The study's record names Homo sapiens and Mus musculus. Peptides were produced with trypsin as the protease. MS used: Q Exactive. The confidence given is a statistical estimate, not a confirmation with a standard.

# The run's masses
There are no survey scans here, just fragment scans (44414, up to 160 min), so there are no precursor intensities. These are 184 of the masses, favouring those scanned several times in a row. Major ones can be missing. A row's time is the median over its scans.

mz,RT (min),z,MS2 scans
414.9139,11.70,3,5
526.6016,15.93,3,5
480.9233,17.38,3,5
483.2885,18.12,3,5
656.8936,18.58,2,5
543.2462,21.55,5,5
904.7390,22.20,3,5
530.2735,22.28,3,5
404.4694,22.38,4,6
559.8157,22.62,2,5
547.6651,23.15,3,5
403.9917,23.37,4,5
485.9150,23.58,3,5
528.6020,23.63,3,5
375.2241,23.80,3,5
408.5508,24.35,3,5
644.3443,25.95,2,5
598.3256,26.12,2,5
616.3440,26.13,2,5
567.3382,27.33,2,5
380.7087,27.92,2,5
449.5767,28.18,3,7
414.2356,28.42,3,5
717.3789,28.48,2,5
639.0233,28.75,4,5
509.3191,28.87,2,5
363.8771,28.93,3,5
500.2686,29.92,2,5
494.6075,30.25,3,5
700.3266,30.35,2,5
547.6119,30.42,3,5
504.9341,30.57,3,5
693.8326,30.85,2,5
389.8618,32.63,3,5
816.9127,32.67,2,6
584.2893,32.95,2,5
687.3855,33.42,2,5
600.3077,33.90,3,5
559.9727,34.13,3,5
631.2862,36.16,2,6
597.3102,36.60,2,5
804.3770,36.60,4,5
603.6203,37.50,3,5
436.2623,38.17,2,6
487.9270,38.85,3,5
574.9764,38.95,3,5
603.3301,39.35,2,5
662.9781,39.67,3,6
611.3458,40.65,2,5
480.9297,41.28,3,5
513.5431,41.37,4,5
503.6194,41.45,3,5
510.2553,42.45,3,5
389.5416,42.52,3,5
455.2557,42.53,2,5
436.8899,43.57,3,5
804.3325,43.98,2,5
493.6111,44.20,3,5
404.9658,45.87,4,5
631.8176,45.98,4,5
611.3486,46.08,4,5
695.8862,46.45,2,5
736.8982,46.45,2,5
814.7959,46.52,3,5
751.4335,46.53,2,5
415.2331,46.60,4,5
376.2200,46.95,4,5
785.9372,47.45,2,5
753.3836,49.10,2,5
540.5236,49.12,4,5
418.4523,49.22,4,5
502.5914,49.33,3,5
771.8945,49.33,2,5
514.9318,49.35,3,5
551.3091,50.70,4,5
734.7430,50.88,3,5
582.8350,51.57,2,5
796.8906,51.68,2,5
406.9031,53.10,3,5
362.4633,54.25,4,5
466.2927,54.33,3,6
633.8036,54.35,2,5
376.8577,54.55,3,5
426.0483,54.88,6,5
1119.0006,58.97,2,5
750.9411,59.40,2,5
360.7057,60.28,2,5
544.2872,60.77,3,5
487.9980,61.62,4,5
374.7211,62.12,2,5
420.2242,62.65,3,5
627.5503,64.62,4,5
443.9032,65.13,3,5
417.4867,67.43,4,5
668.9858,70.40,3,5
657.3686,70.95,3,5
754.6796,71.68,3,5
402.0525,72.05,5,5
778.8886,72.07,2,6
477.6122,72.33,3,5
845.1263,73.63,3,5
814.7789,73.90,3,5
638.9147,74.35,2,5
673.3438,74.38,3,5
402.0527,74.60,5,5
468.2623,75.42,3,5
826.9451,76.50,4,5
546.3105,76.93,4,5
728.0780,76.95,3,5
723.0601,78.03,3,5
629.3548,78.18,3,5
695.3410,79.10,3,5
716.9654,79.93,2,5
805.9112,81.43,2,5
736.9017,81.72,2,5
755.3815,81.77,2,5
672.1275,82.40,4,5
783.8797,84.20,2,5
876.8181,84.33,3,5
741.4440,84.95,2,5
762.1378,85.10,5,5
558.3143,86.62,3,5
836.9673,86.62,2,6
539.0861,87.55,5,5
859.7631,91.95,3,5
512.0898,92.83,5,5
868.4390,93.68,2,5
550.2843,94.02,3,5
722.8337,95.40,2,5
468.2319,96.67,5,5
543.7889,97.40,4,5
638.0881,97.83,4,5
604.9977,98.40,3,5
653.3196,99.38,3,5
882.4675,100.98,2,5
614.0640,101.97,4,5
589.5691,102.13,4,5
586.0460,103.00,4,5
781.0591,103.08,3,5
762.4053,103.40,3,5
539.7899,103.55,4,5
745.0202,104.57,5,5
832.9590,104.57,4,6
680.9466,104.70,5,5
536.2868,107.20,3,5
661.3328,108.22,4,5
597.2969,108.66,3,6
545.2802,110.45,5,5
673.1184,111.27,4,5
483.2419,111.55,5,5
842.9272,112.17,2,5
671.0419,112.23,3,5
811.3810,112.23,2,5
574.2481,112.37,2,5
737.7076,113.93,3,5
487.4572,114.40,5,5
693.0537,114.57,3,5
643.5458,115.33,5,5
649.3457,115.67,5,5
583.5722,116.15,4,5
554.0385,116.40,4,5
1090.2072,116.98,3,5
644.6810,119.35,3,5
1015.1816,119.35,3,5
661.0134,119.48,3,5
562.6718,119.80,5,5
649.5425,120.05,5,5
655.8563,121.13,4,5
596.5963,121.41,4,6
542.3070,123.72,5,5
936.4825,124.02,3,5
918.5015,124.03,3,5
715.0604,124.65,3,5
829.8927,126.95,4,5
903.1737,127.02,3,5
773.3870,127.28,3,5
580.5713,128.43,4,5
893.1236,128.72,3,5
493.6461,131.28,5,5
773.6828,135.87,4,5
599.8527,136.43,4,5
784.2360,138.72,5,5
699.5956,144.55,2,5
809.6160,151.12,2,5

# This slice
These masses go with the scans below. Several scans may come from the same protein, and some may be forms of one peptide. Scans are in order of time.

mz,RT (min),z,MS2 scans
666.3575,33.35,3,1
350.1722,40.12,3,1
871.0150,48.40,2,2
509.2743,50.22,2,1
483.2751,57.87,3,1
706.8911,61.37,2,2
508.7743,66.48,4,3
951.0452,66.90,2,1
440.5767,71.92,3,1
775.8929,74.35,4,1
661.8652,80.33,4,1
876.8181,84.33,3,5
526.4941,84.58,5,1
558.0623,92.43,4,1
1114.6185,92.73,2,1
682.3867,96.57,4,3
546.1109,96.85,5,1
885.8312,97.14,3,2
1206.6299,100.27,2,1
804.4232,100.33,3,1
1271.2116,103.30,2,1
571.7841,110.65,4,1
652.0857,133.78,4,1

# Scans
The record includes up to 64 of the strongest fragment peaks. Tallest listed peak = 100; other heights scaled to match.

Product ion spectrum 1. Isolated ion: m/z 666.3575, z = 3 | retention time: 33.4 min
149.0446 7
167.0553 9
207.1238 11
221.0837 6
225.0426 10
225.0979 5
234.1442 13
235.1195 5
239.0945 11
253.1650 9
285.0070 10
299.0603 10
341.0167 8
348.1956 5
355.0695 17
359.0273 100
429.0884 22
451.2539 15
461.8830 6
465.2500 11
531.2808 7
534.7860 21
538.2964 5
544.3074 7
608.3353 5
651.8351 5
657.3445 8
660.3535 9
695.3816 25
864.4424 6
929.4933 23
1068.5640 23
Peptide candidates: {"LRPEAQPHPSAGPKPAESK": "90%"}
Ions assigned:
234.1442: y2
253.1650: b2-NH3
348.1956: b6^2+
465.2500: b8^2+
531.2808: y5
534.7860: y11^2+
538.2964: internal PSAGPK
660.3535: precursor-H2O^3+
695.3816: b6
864.4424: y17^2+
929.4933: b8
1068.5640: y11

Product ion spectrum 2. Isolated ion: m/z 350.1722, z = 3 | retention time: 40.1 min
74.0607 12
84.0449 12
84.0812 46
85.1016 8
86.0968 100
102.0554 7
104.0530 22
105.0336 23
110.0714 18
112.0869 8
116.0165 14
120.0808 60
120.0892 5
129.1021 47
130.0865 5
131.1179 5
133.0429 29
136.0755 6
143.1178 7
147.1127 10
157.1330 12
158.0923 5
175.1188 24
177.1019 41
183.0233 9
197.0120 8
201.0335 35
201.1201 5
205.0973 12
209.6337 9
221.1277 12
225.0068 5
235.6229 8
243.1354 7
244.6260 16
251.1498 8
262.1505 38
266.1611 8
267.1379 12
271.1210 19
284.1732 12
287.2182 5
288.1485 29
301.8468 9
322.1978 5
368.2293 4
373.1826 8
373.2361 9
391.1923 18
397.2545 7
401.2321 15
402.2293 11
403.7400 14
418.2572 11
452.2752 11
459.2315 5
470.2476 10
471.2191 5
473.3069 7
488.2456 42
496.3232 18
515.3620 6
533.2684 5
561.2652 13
Peptide candidates: {"MRLC[Carbamidomethyl]PESR": "99%"}
Ions assigned:
84.0449: imm. E-H2O
86.0968: imm. L/I
102.0554: imm. E
104.0530: imm. M
112.0869: imm. R-NH3
133.0429: imm. C(cam)
158.0923: y1-NH3
175.1188: y1
201.1201: b3^2+
235.6229: y4-H2O^2+
244.6260: y4^2+
262.1505: y2
271.1210: b2-NH3
288.1485: b2
373.1826: y3-H2O
373.2361: a3
391.1923: y3
401.2321: b3
459.2315: y7^2+
471.2191: y4-NH3
488.2456: y4
533.2684: a4
561.2652: b4

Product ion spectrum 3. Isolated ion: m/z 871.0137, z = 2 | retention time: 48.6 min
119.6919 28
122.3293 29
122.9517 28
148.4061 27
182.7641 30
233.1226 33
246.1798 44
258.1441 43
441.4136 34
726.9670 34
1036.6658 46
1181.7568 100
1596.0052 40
Peptide candidates: {"SVASSQPAKPTKVTLVK": "60%"}
Ions assigned:
246.1798: y2
258.1441: b3
1181.7568: y11

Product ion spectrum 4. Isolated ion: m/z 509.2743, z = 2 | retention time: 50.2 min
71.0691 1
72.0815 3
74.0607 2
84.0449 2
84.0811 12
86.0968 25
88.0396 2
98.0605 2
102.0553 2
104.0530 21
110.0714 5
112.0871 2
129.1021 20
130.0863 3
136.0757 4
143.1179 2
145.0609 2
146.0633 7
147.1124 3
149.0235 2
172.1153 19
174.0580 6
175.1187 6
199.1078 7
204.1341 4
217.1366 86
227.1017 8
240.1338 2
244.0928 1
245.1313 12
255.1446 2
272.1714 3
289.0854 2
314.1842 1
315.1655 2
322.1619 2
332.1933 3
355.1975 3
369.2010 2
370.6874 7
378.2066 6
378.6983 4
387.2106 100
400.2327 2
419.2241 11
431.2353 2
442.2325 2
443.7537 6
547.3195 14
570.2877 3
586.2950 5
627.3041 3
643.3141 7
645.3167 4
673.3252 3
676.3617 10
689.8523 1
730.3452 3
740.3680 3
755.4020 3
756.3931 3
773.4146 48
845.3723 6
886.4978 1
Peptide candidates: {"MLPEKSQGK": "99%"}
Ions assigned:
84.0449: imm. E-H2O
84.0811: imm. K-NH3
86.0968: imm. L/I
102.0553: imm. E
104.0530: imm. M
129.1021: y1-H2O
130.0863: y1-NH3
147.1124: y1
199.1078: internal PE-CO
204.1341: y2
217.1366: a2
227.1017: internal PE
245.1313: b2
314.1842: y3-H2O
315.1655: y3-NH3
332.1933: y3
355.1975: internal PEK
378.2066: y7-H2O^2+
378.6983: y7-NH3^2+
387.2106: y7^2+
419.2241: y4
442.2325: internal PEKS
443.7537: y8^2+
547.3195: y5
570.2877: internal PEKSQ
676.3617: y6
755.4020: y7-H2O
756.3931: y7-NH3
773.4146: y7
886.4978: y8

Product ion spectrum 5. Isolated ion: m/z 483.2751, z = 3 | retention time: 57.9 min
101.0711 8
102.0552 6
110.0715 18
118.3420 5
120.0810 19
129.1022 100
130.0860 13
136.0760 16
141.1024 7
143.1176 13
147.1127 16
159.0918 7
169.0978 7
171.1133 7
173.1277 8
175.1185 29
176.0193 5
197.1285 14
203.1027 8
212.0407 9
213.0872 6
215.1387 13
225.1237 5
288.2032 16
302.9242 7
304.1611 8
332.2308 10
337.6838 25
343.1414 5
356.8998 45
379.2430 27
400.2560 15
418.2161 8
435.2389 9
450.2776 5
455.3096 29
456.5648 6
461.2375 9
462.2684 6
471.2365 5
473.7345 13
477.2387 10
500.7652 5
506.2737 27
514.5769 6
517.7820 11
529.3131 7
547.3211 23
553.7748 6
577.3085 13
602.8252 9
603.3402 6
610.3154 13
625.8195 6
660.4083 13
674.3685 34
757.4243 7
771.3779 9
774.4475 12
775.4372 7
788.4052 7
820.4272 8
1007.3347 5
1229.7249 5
Peptide candidates: {"KATVFLNPAACKGK": "99%"}
Ions assigned:
120.0810: imm. F
129.1022: y1-H2O
130.0860: y1-NH3
147.1127: y1
332.2308: y3
337.6838: y7^2+
343.1414: internal PAAC
400.2560: b4
418.2161: y4-NH3
435.2389: y4
471.2365: internal PAACK
506.2737: y5
529.3131: b5-H2O
547.3211: b5
577.3085: y6
660.4083: b6
674.3685: y7
757.4243: b7-NH3
771.3779: y8-NH3
774.4475: b7
788.4052: y8

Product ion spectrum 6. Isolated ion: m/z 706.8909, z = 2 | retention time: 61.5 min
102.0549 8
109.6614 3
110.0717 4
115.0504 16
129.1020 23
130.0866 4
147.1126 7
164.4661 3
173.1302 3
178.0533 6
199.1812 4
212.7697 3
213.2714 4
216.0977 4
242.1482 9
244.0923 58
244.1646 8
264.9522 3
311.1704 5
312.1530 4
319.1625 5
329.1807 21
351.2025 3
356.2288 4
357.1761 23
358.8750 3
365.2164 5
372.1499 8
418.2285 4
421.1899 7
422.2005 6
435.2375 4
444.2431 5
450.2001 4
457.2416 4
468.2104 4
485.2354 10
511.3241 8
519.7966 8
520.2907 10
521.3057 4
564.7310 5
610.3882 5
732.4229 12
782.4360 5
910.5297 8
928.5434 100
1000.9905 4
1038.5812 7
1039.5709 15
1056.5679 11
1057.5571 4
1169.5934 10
Peptide candidates: {"GGEIQPVSVKVGDK": "99%"}
Ions assigned:
102.0549: imm. E
115.0504: b2
129.1020: y1-H2O
130.0866: y1-NH3
147.1126: y1
216.0977: a3
242.1482: internal IQ
244.0923: b3
319.1625: y3
329.1807: a4
357.1761: b4
418.2285: y4
457.2416: a5
468.2104: b5-NH3
485.2354: b5
511.3241: internal PVSVK
519.7966: y10-H2O^2+
520.2907: y10-NH3^2+
610.3882: internal PVSVKV
732.4229: y7
910.5297: y9-H2O
928.5434: y9
1039.5709: y10-NH3

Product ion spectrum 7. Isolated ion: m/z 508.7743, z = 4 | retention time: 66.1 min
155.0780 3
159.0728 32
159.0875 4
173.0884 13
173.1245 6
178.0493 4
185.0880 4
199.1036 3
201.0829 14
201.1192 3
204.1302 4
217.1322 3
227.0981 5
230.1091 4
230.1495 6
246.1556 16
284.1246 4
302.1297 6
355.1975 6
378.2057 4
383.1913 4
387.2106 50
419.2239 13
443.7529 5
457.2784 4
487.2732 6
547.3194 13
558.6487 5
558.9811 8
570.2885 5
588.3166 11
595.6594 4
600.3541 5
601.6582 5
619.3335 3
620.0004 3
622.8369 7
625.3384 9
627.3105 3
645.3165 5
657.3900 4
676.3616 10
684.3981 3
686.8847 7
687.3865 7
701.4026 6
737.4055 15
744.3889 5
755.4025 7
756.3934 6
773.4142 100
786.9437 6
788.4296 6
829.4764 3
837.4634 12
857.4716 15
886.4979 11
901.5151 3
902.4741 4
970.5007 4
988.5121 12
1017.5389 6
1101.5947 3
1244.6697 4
Against scan 4, this peptide measures about 1014.53 Da heavier. Shared peaks include that scan's y4, y5, y6, y7, y7^2+, y8 and y8^2+.
Peptide candidates: {"SAAETVTKGGIMLPEKSQGK": "99%"}
Ions assigned:
230.1495: internal TK
355.1975: internal PEK
378.2057: y7-H2O^2+
387.2106: y7^2+
419.2239: y4
443.7529: y8^2+
547.3194: y5
558.6487: y16^3+
558.9811: y16^3+ isotope
570.2885: internal PEKSQ
601.6582: y17^3+
622.8369: y12^2+
625.3384: y18^3+
627.3105: internal PEKSQG
676.3616: y6
686.8847: y13^2+
687.3865: y13^2+ isotope
737.4055: y14^2+
755.4025: y7-H2O
756.3934: y7-NH3
773.4142: y7
786.9437: y15^2+
837.4634: y16^2+
886.4979: y8
1017.5389: y9
1244.6697: y12

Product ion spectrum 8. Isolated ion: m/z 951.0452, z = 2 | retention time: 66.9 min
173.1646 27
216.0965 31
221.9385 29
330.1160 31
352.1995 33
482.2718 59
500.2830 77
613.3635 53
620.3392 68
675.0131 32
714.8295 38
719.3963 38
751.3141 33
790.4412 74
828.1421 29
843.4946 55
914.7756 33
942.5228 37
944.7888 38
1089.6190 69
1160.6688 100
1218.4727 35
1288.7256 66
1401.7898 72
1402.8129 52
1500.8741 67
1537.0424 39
Peptide candidates: {"SQGKVLQATVVAVGSGSKGK": "90%"}
Ions assigned:
216.0965: b2
482.2718: b5-H2O
500.2830: b5
613.3635: b6
620.3392: y7
719.3963: y8
790.4412: y9
843.4946: y18^2+
942.5228: precursor-NH3^2+
1089.6190: y12
1160.6688: y13
1288.7256: y14
1401.7898: y15
1500.8741: y16

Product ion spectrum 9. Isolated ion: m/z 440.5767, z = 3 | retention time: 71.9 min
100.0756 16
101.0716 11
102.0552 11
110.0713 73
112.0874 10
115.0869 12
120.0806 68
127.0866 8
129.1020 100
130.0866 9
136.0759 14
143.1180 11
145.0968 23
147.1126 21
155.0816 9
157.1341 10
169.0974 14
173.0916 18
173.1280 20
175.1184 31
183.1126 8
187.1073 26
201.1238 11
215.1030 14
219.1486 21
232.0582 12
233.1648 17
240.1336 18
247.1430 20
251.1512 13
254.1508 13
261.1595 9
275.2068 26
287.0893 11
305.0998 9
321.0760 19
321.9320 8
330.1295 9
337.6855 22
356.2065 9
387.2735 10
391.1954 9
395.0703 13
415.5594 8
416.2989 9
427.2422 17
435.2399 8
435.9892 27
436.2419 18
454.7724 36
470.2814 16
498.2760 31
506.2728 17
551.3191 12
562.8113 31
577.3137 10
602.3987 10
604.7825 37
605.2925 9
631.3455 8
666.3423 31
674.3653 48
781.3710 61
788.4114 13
Against scan 5, the neutral mass is about 128.10 Da lighter. Recurring here: that scan's y1, y4, y5, y6, y7, y7^2+ and y8.
Peptide candidates: {"ATVFLNPAACKGK": "99%"}
Ions assigned:
120.0806: imm. F
129.1020: y1-H2O
130.0866: y1-NH3
145.0968: a2
147.1126: y1
155.0816: b2-H2O
173.0916: b2
187.1073: y2-NH3
240.1336: internal PAA
254.1508: b3-H2O
337.6855: y7^2+
435.2399: y4
506.2728: y5
577.3137: y6
674.3653: y7
788.4114: y8

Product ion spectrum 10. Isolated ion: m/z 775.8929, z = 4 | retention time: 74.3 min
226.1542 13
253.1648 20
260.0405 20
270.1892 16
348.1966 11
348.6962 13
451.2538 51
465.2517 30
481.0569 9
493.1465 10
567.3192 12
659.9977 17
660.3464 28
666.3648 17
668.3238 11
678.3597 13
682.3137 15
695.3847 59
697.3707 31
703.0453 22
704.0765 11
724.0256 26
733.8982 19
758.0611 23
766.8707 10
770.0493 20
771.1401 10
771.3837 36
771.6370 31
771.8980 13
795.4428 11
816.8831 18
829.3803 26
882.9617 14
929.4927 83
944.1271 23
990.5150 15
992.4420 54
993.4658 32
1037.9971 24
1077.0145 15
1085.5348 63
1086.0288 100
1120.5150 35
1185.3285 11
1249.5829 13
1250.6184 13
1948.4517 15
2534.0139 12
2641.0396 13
Peptide candidates: {"LRPEAQPHPSAGPKPAESKQYFEQYSR via the M+2 peak": "90%"}
Ions assigned:
226.1542: internal PK
253.1648: b2-NH3
270.1892: b2
348.1966: b6^2+
348.6962: b6^2+ isotope
465.2517: b8^2+
567.3192: b5
660.3464: b19^3+
668.3238: y10^2+
678.3597: b6-NH3
682.3137: y5
695.3847: b6
703.0453: b20^3+
724.0256: y19^3+
733.8982: b14^2+
771.1401: precursor-NH3^4+
816.8831: y13^2+
829.3803: y6
929.4927: b8
992.4420: y7
1077.0145: y19-NH3^2+
1085.5348: y19^2+
1086.0288: y19^2+ isotope
1120.5150: y8

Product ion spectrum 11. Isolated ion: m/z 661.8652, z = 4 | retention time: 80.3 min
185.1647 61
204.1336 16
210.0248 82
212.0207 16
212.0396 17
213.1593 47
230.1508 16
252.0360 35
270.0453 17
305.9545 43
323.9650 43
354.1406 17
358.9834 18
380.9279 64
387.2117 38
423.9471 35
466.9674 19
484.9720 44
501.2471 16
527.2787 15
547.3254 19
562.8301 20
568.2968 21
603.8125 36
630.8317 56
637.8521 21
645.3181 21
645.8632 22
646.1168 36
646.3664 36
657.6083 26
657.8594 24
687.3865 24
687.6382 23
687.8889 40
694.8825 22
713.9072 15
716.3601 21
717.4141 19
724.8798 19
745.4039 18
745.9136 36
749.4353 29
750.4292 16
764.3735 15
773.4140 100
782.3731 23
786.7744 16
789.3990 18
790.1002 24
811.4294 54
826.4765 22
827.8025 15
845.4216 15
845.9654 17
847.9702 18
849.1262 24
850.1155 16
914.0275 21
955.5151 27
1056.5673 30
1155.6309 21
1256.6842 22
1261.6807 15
Relative to scan 4, this peptide measures about 1626.90 Da heavier. The peaks in common include scan 4's y2, y7 and y7^2+.
Peptide candidates: {"VLVERSAAETVTKGGIM[Oxidation]LPEKSQGK": "90%"}
Ions assigned:
185.1647: a2
204.1336: y2
213.1593: b2
387.2117: y7^2+
630.8317: y12^2+
645.8632: precursor-CH4SO^4+
646.1168: precursor-CH4SO^4+ isotope
646.3664: precursor-CH4SO^4+ 2nd isotope
657.6083: precursor-NH3^4+
657.8594: precursor-NH3^4+ isotope
694.8825: y13^2+
745.4039: y14^2+
773.4140: y7
811.4294: y23^3+
826.4765: b8
849.1262: y24^3+
955.5151: b9
1056.5673: b10
1155.6309: b11
1256.6842: b12

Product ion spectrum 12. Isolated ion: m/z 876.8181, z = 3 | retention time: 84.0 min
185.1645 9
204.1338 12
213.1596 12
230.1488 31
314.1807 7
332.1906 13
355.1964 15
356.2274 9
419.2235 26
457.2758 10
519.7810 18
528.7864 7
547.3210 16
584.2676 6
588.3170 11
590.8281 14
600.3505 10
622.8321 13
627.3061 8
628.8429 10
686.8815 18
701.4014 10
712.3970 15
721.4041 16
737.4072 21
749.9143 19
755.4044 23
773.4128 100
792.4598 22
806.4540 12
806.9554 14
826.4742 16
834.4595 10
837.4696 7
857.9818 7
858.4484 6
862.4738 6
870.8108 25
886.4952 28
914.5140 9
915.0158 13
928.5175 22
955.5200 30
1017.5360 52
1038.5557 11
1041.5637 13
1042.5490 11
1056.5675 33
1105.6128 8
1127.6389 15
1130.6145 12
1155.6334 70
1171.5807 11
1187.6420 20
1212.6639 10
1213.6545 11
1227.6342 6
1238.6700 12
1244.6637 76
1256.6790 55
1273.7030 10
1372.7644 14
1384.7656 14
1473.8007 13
Relative to scan 11, the neutral mass is about 16.00 Da lighter. Shared peaks include that scan's b2, b8, b9, b10, b11, b12, y2 and y7. Moved by the same mass, divided by the ion's charge: scan 11's y12^2+ to 622.8321, y13^2+ to 686.8815, y14^2+ to 737.4072.
Peptide candidates: {"VLVERSAAETVTKGGIMLPEKSQGK": "99%"}
Ions assigned:
185.1645: a2
204.1338: y2
213.1596: b2
230.1488: internal TK
314.1807: y3-H2O
332.1906: y3
355.1964: internal PEK
356.2274: internal KGGI
419.2235: y4
519.7810: b10-H2O^2+
528.7864: b10^2+
547.3210: y5
622.8321: y12^2+
627.3061: internal PEKSQG
628.8429: b12^2+
686.8815: y13^2+
712.3970: b14-H2O^2+
721.4041: b14^2+
737.4072: y14^2+
749.9143: b15^2+
755.4044: y7-H2O
773.4128: y7
806.4540: b16^2+
806.9554: b16^2+ isotope
826.4742: b8
837.4696: y16^2+
870.8108: precursor-H2O^3+
886.4952: y8
928.5175: b18^2+
955.5200: b9
1017.5360: y9
1038.5557: b10-H2O
1041.5637: b20^2+
1056.5675: b10
1105.6128: b21^2+
1127.6389: a11
1130.6145: y10
1155.6334: b11
1187.6420: y11
1227.6342: y12-NH3
1238.6700: b12-H2O
1244.6637: y12
1256.6790: b12
1372.7644: y13
1384.7656: b13
1473.8007: y14

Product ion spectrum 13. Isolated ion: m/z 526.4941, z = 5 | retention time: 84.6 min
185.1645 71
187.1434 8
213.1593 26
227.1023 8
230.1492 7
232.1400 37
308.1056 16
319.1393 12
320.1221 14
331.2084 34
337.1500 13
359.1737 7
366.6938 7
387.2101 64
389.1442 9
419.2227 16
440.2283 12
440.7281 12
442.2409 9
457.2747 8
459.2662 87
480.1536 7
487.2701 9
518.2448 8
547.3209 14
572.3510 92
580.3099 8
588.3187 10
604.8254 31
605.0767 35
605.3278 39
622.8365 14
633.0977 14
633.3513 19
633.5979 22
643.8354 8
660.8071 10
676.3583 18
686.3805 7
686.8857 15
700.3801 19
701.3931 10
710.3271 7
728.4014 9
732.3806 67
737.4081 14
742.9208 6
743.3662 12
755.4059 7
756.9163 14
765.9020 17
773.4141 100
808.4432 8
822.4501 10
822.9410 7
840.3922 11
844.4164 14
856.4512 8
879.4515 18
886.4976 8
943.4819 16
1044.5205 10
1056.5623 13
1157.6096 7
The same neutral mass as scan 12, in a different charge state. Recurring here: scan 12's b10, y4, y5, y7, y8, y12^2+, y13^2+ and y14^2+.
Peptide candidates: {"VLVERSAAETVTKGGIMLPEKSQGK": "90%"}
Ions assigned:
185.1645: a2
213.1593: b2
359.1737: internal GGIM
387.2101: y7^2+
419.2227: y4
547.3209: y5
622.8365: y12^2+
676.3583: y6
686.8857: y13^2+
728.4014: y14-H2O^2+
737.4081: y14^2+
755.4059: y7-H2O
773.4141: y7
886.4976: y8
1056.5623: b10

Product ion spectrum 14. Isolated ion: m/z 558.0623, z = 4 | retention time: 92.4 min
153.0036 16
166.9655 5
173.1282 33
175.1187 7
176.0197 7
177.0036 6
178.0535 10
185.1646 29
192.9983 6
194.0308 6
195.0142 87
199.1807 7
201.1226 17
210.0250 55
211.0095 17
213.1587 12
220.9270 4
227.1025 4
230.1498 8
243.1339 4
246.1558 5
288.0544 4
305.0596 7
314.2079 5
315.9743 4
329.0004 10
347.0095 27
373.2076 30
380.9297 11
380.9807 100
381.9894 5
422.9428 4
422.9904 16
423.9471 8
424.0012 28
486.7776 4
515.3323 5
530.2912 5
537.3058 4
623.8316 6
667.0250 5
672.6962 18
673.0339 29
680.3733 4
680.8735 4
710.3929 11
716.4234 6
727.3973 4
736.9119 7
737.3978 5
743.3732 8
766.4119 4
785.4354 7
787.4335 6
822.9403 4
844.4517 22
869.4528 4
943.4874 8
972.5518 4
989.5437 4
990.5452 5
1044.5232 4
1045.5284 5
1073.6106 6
Peptide candidates: {"VLVERSAAETVTKGGIMLPEK via the M+1 peak": "90%"}
Ions assigned:
185.1646: a2
213.1587: b2
373.2076: y3
486.7776: y9^2+
537.3058: y10^2+
672.6962: y19^3+
673.0339: y19^3+ isotope
710.3929: y20^3+
737.3978: y14^2+
787.4335: y7
844.4517: y8
972.5518: y9
1073.6106: y10

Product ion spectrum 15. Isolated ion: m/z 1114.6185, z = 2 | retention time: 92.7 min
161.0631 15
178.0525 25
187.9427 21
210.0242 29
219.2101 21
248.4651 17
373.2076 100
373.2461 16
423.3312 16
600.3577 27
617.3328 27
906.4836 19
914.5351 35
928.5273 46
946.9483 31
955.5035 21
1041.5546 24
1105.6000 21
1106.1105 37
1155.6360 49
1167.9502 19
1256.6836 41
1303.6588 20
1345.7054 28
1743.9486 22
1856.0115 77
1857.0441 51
Relative to scan 12, the neutral mass is about 400.21 Da lighter. Recurring here: scan 12's b9, b11, b12, b18^2+ and b20^2+. Shifted by that mass: that scan's y7 to 373.2076 (y3 here), y9 to 617.3328 (y5 here).
Peptide candidates: {"VLVERSAAETVTKGGIMLPEK": "90%"}
Ions assigned:
373.2076: y3
617.3328: y5
928.5273: b18^2+
955.5035: b9
1041.5546: b20^2+
1105.6000: precursor-H2O^2+
1106.1105: precursor-NH3^2+
1155.6360: b11
1256.6836: b12
1856.0115: b18

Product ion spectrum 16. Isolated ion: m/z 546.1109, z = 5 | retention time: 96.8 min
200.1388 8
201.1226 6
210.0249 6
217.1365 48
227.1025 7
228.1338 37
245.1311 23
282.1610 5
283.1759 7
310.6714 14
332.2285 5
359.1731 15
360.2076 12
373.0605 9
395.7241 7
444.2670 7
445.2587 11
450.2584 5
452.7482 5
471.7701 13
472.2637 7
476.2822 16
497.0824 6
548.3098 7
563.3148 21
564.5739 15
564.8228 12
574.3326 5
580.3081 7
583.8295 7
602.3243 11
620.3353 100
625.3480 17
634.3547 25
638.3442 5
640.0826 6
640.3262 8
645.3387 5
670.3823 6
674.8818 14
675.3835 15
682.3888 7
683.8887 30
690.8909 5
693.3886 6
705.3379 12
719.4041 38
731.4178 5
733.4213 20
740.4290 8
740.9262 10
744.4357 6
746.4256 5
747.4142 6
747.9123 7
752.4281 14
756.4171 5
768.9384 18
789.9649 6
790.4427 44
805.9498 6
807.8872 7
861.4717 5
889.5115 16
Compared with scan 8, the neutral mass is about 825.44 Da heavier. The peaks in common include that scan's y7, y8 and y9.
Peptide candidates: {"GGIMLPEKSQGKVLQATVVAVGSGSKGK": "90%"}
Ions assigned:
200.1388: a3
201.1226: internal TV
217.1365: internal IM-CO
227.1025: internal PE
228.1338: b3
245.1311: internal IM
282.1610: y6^2+
310.6714: y7^2+
332.2285: y3
359.1731: b4
360.2076: y8^2+
395.7241: y9^2+
445.2587: y10^2+
476.2822: y5
563.3148: y6
602.3243: y7-H2O
620.3353: y7
682.3888: precursor^4+
719.4041: y8
752.4281: y23^3+
790.4427: y9
861.4717: b17-NH3^2+
889.5115: y10

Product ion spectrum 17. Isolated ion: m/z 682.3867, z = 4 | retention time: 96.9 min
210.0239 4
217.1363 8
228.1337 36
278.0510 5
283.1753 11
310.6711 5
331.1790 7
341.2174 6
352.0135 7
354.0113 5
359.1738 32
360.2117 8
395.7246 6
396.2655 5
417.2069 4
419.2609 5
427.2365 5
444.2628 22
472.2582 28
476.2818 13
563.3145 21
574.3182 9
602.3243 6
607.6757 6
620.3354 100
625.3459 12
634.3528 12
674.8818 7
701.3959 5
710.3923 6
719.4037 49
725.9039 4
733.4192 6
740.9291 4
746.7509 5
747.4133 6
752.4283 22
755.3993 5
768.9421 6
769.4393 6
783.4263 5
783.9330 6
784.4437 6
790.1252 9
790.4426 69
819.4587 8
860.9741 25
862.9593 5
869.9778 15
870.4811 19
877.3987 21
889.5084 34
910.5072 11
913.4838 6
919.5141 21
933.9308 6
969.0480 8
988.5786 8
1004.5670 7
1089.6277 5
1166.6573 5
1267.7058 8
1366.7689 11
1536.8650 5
The same neutral mass as scan 16, in a different charge state and at about the same time. The peaks in common include scan 16's y6, y7, y7^2+, y8, y9, y9^2+, y10 and y23^3+.
Peptide candidates: {"GGIMLPEKSQGKVLQATVVAVGSGSKGK": "99%"}
Ions assigned:
228.1337: b3
310.6711: y7^2+
331.1790: a4
341.2174: internal VLQ
359.1738: b4
395.7246: y9^2+
419.2609: y4
444.2628: a5
472.2582: b5
476.2818: y5
563.3145: y6
602.3243: y7-H2O
620.3354: y7
719.4037: y8
752.4283: y23^3+
783.9330: b15^2+
790.1252: y24^3+
790.4426: y9
819.4587: b16^2+
860.9741: b17-H2O^2+
869.9778: b17^2+
870.4811: b17^2+ isotope
889.5084: y10
910.5072: b18-H2O^2+
913.4838: b9
919.5141: b18^2+
969.0480: b19^2+
988.5786: y11
1004.5670: b20^2+
1089.6277: y12

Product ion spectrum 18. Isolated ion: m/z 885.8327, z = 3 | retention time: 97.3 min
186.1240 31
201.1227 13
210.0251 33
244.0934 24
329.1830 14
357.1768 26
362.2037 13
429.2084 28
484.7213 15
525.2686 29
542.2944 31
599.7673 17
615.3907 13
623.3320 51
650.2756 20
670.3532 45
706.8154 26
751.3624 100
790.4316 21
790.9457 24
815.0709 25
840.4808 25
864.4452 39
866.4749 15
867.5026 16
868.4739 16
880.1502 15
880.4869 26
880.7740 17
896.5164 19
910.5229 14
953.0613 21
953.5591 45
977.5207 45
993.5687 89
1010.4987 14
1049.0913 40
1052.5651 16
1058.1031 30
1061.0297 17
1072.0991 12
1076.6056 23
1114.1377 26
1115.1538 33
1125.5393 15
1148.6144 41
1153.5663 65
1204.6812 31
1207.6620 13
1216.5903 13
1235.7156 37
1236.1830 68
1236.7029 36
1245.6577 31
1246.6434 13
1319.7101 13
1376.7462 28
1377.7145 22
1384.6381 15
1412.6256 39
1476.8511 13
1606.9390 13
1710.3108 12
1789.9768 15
Peptide candidates: {"GKGGEIQPVSVKVGDKVLLPEYGGTK": "99%"}
Ions assigned:
186.1240: b2
244.0934: internal GGE
357.1768: internal GGEI
362.2037: y4
429.2084: b5
525.2686: y5
542.2944: b6
670.3532: b7
751.3624: y7
790.4316: b16^2+
864.4452: y8
866.4749: b9
880.1502: precursor-NH3^3+
880.4869: precursor-NH3^3+ isotope
896.5164: b18^2+
953.0613: b19^2+
953.5591: b19^2+ isotope
977.5207: y9
993.5687: y19^2+
1049.0913: y20-NH3^2+
1052.5651: b11
1076.6056: y10
1114.1377: y21^2+
1204.6812: y11
1319.7101: y12
1376.7462: y13
1789.9768: y17

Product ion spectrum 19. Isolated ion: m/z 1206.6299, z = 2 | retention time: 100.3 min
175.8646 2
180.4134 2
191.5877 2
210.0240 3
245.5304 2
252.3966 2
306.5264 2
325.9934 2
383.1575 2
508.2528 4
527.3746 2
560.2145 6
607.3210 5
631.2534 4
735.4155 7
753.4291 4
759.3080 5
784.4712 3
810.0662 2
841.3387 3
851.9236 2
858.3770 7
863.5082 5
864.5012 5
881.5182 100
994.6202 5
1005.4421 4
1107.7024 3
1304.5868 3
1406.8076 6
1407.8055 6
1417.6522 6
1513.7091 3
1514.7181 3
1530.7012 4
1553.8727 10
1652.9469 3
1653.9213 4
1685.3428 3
Peptide candidates: {"AAC[Carbamidomethyl]QEAQVFGNQLIPPNAQVKK via the M+1 peak": "90%"}
Ions assigned:
508.2528: internal PPNAQ
560.2145: b5
607.3210: internal PPNAQV
631.2534: b6
759.3080: b7
784.4712: y7
841.3387: b8-NH3
858.3770: b8
864.5012: y8-NH3
881.5182: y8
994.6202: y9
1005.4421: b9
1107.7024: y10
1304.5868: b12
1406.8076: y13
1407.8055: y13 isotope
1417.6522: b13
1513.7091: b14-NH3
1514.7181: b14-NH3 isotope
1553.8727: y14
1652.9469: y15

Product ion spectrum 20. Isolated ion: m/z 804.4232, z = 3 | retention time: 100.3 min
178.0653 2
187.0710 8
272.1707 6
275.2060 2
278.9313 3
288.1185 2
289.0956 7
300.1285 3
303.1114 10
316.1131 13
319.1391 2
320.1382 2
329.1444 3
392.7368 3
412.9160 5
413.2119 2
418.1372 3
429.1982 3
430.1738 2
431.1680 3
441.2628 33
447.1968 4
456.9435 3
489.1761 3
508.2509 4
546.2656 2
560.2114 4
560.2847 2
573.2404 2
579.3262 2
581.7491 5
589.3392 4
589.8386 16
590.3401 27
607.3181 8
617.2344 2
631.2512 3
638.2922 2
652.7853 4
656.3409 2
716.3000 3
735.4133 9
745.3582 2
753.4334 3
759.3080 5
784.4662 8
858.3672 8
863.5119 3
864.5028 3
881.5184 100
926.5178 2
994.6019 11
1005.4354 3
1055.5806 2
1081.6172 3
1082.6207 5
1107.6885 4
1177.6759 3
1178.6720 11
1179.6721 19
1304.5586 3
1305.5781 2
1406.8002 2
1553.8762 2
Peptide candidates: {"AAC[Carbamidomethyl]QEAQVFGNQLIPPNAQVKK": "99%"}
Ions assigned:
275.2060: y2
289.0956: internal C[Carbamidomethyl]Q
300.1285: internal GNQ
303.1114: b3
319.1391: internal FGN
329.1444: internal QEA
392.7368: y7^2+
413.2119: internal GNQL
418.1372: internal C[Carbamidomethyl]QE
431.1680: b4
441.2628: y8^2+
447.1968: internal FGNQ
489.1761: internal AC[Carbamidomethyl]QE
508.2509: internal PPNAQ
560.2114: b5
607.3181: internal PPNAQV
631.2512: b6
759.3080: b7
784.4662: y7
858.3672: b8
864.5028: y8-NH3
881.5184: y8
926.5178: y17^2+
994.6019: y9
1005.4354: b9
1107.6885: y10
1304.5586: b12
1406.8002: y13
1553.8762: y14

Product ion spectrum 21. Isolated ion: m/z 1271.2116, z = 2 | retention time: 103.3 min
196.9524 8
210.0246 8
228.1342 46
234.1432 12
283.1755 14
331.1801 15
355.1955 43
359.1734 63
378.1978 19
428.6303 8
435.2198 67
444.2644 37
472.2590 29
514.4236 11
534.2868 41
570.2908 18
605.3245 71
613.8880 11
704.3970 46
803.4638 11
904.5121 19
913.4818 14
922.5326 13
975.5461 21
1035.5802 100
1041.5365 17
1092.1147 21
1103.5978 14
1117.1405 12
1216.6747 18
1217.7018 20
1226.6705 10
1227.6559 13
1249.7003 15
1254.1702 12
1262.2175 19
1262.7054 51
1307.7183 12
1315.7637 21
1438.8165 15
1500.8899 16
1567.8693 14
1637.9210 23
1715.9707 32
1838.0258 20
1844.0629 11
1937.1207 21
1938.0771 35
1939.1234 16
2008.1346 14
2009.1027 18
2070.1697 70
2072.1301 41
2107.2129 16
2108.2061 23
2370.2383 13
Relative to scan 17, this peptide measures about 185.11 Da lighter. Shared peaks include scan 17's b3, b4, b5 and b9. Shifted by that mass: scan 17's y6 to 378.1978 (y4 here), y7 to 435.2198 (y5 here), y8 to 534.2868 (y6 here), y9 to 605.3245 (y7 here), y10 to 704.3970 (y8 here).
Peptide candidates: {"GGIMLPEKSQGKVLQATVVAVGSGSK": "99%"}
Ions assigned:
228.1342: b3
234.1432: y2
331.1801: a4
355.1955: internal PEK
359.1734: b4
378.1978: y4
435.2198: y5
444.2644: a5
472.2590: b5
534.2868: y6
570.2908: internal PEKSQ
605.3245: y7
704.3970: y8
803.4638: y9
904.5121: y10
913.4818: b9
922.5326: y19^2+
975.5461: y11
1035.5802: y21^2+
1041.5365: b10
1092.1147: y22^2+
1103.5978: y12
1117.1405: b23-H2O^2+
1216.6747: y13
1226.6705: b12
1262.2175: precursor-H2O^2+
1262.7054: precursor-NH3^2+
1307.7183: b13-H2O
1315.7637: y14
1438.8165: b14
1500.8899: y16
1637.9210: b16
1715.9707: y18
1838.0258: b18
1844.0629: y19
1937.1207: b19
2008.1346: b20
2070.1697: y21
2107.2129: b21
2108.2061: b21 isotope

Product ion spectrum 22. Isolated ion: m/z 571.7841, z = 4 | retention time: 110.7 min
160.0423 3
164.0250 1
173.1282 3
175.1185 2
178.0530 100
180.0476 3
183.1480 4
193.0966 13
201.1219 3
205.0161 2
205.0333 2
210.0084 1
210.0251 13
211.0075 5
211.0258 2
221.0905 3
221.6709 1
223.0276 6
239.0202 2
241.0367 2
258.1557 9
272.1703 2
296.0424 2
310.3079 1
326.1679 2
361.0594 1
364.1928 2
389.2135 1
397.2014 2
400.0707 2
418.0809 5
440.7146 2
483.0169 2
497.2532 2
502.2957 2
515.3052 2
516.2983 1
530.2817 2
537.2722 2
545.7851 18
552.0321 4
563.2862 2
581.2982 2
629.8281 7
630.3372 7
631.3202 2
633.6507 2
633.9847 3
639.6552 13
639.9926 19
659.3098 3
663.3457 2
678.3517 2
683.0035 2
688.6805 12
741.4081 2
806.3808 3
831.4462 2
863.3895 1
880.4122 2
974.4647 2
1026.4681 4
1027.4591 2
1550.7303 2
Peptide candidates: {"GYFPRFEEPAPLSYDSRPR": "99%"}
Ions assigned:
175.1185: y1
193.0966: a2
221.0905: b2
258.1557: y4^2+
272.1703: y2
364.1928: y9^3+
397.2014: y6^2+
440.7146: y7^2+
497.2532: y8^2+
515.3052: y4
537.2722: y9-NH3^2+
545.7851: y9^2+
581.2982: y10^2+
629.8281: y11^2+
630.3372: y5
639.6552: y16^3+
639.9926: y16^3+ isotope
659.3098: internal PRFEE
688.6805: y17^3+
863.3895: y7-NH3
880.4122: y7
1026.4681: b8

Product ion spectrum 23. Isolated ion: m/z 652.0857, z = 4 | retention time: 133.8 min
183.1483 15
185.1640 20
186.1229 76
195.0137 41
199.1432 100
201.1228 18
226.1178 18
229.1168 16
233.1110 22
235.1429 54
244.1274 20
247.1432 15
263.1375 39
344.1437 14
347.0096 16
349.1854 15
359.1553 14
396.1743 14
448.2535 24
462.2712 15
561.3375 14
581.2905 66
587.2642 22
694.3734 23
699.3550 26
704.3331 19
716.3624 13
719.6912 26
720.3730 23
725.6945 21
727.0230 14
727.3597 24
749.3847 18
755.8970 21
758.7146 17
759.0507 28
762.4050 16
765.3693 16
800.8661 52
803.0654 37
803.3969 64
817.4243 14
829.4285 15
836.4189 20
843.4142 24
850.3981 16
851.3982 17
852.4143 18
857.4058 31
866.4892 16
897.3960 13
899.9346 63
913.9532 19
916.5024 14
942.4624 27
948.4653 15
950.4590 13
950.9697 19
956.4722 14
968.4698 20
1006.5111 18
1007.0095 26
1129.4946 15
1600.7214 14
Peptide candidates: {"VVLDDKDYFLFRDGDILGKYVD": "99%"}
Ions assigned:
199.1432: b2
233.1110: y2
344.1437: internal LDD
349.1854: internal GKY
359.1553: internal DDK
396.1743: y3
448.2535: internal GKYV
462.2712: internal LGKY
581.2905: y5
694.3734: y6
699.3550: y12^2+
727.0230: y18^3+
727.3597: y18^3+ isotope
755.8970: y13^2+
765.3693: y19^3+
803.0654: y20^3+
803.3969: y20^3+ isotope
829.4285: y14^2+
899.9346: b15^2+
948.4653: b8
956.4722: b16^2+
968.4698: y16^2+

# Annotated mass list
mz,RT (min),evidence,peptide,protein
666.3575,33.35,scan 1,LRPEAQPHPSAGPKPAESK,TJP1
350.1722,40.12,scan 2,MRLC[Carbamidomethyl]PESR,TJP1
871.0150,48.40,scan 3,SVASSQPAKPTKVTLVK (uncertain),"TJP1, if the peptide is right"
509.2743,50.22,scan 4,MLPEKSQGK,HSPE1
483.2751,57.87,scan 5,KATVFLNPAACKGK,AGK
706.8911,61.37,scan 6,GGEIQPVSVKVGDK,HSPE1
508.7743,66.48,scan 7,SAAETVTKGGIMLPEKSQGK,HSPE1
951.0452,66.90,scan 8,SQGKVLQATVVAVGSGSKGK,HSPE1
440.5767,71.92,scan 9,ATVFLNPAACKGK,AGK
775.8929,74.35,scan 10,LRPEAQPHPSAGPKPAESKQYFEQYSR via the M+2 peak,TJP1
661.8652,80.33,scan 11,VLVERSAAETVTKGGIM[Oxidation]LPEKSQGK,HSPE1
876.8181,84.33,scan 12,VLVERSAAETVTKGGIMLPEKSQGK,HSPE1
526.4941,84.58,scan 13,VLVERSAAETVTKGGIMLPEKSQGK,HSPE1
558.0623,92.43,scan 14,VLVERSAAETVTKGGIMLPEK via the M+1 peak,HSPE1
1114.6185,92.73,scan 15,VLVERSAAETVTKGGIMLPEK,HSPE1
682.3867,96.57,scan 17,GGIMLPEKSQGKVLQATVVAVGSGSKGK,HSPE1
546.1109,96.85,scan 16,GGIMLPEKSQGKVLQATVVAVGSGSKGK,HSPE1
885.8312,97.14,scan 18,GKGGEIQPVSVKVGDKVLLPEYGGTK,HSPE1
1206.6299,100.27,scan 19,AAC[Carbamidomethyl]QEAQVFGNQLIPPNAQVKK via the M+1 peak,AGK
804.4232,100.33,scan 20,AAC[Carbamidomethyl]QEAQVFGNQLIPPNAQVKK,AGK
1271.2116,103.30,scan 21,GGIMLPEKSQGKVLQATVVAVGSGSK,HSPE1
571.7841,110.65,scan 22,GYFPRFEEPAPLSYDSRPR,TJP1
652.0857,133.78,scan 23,VVLDDKDYFLFRDGDILGKYVD,HSPE1

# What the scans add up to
- Scans 1, 2, 10 and 22: 4 peptides of Tight junction protein 1 (TJP1, Q07157). These scans cover residues 741-748, 1127-1145 and 1171-1197 of its 1748 residues. Scan 3 may belong here too.
- Scans 4, 6, 7, 8, 11, 12, 13, 14, 15, 16, 17, 18, 21 and 23: 10 peptides of 10 kDa heat shock protein, mitochondrial (HSPE1, P61604). These scans cover residues 16-102 of its 102 residues.
- Scans 5, 9, 19 and 20: 3 peptides of Acylglycerol kinase, mitochondrial (AGK, Q53H12). These scans cover residues 41-75 of its 422 residues.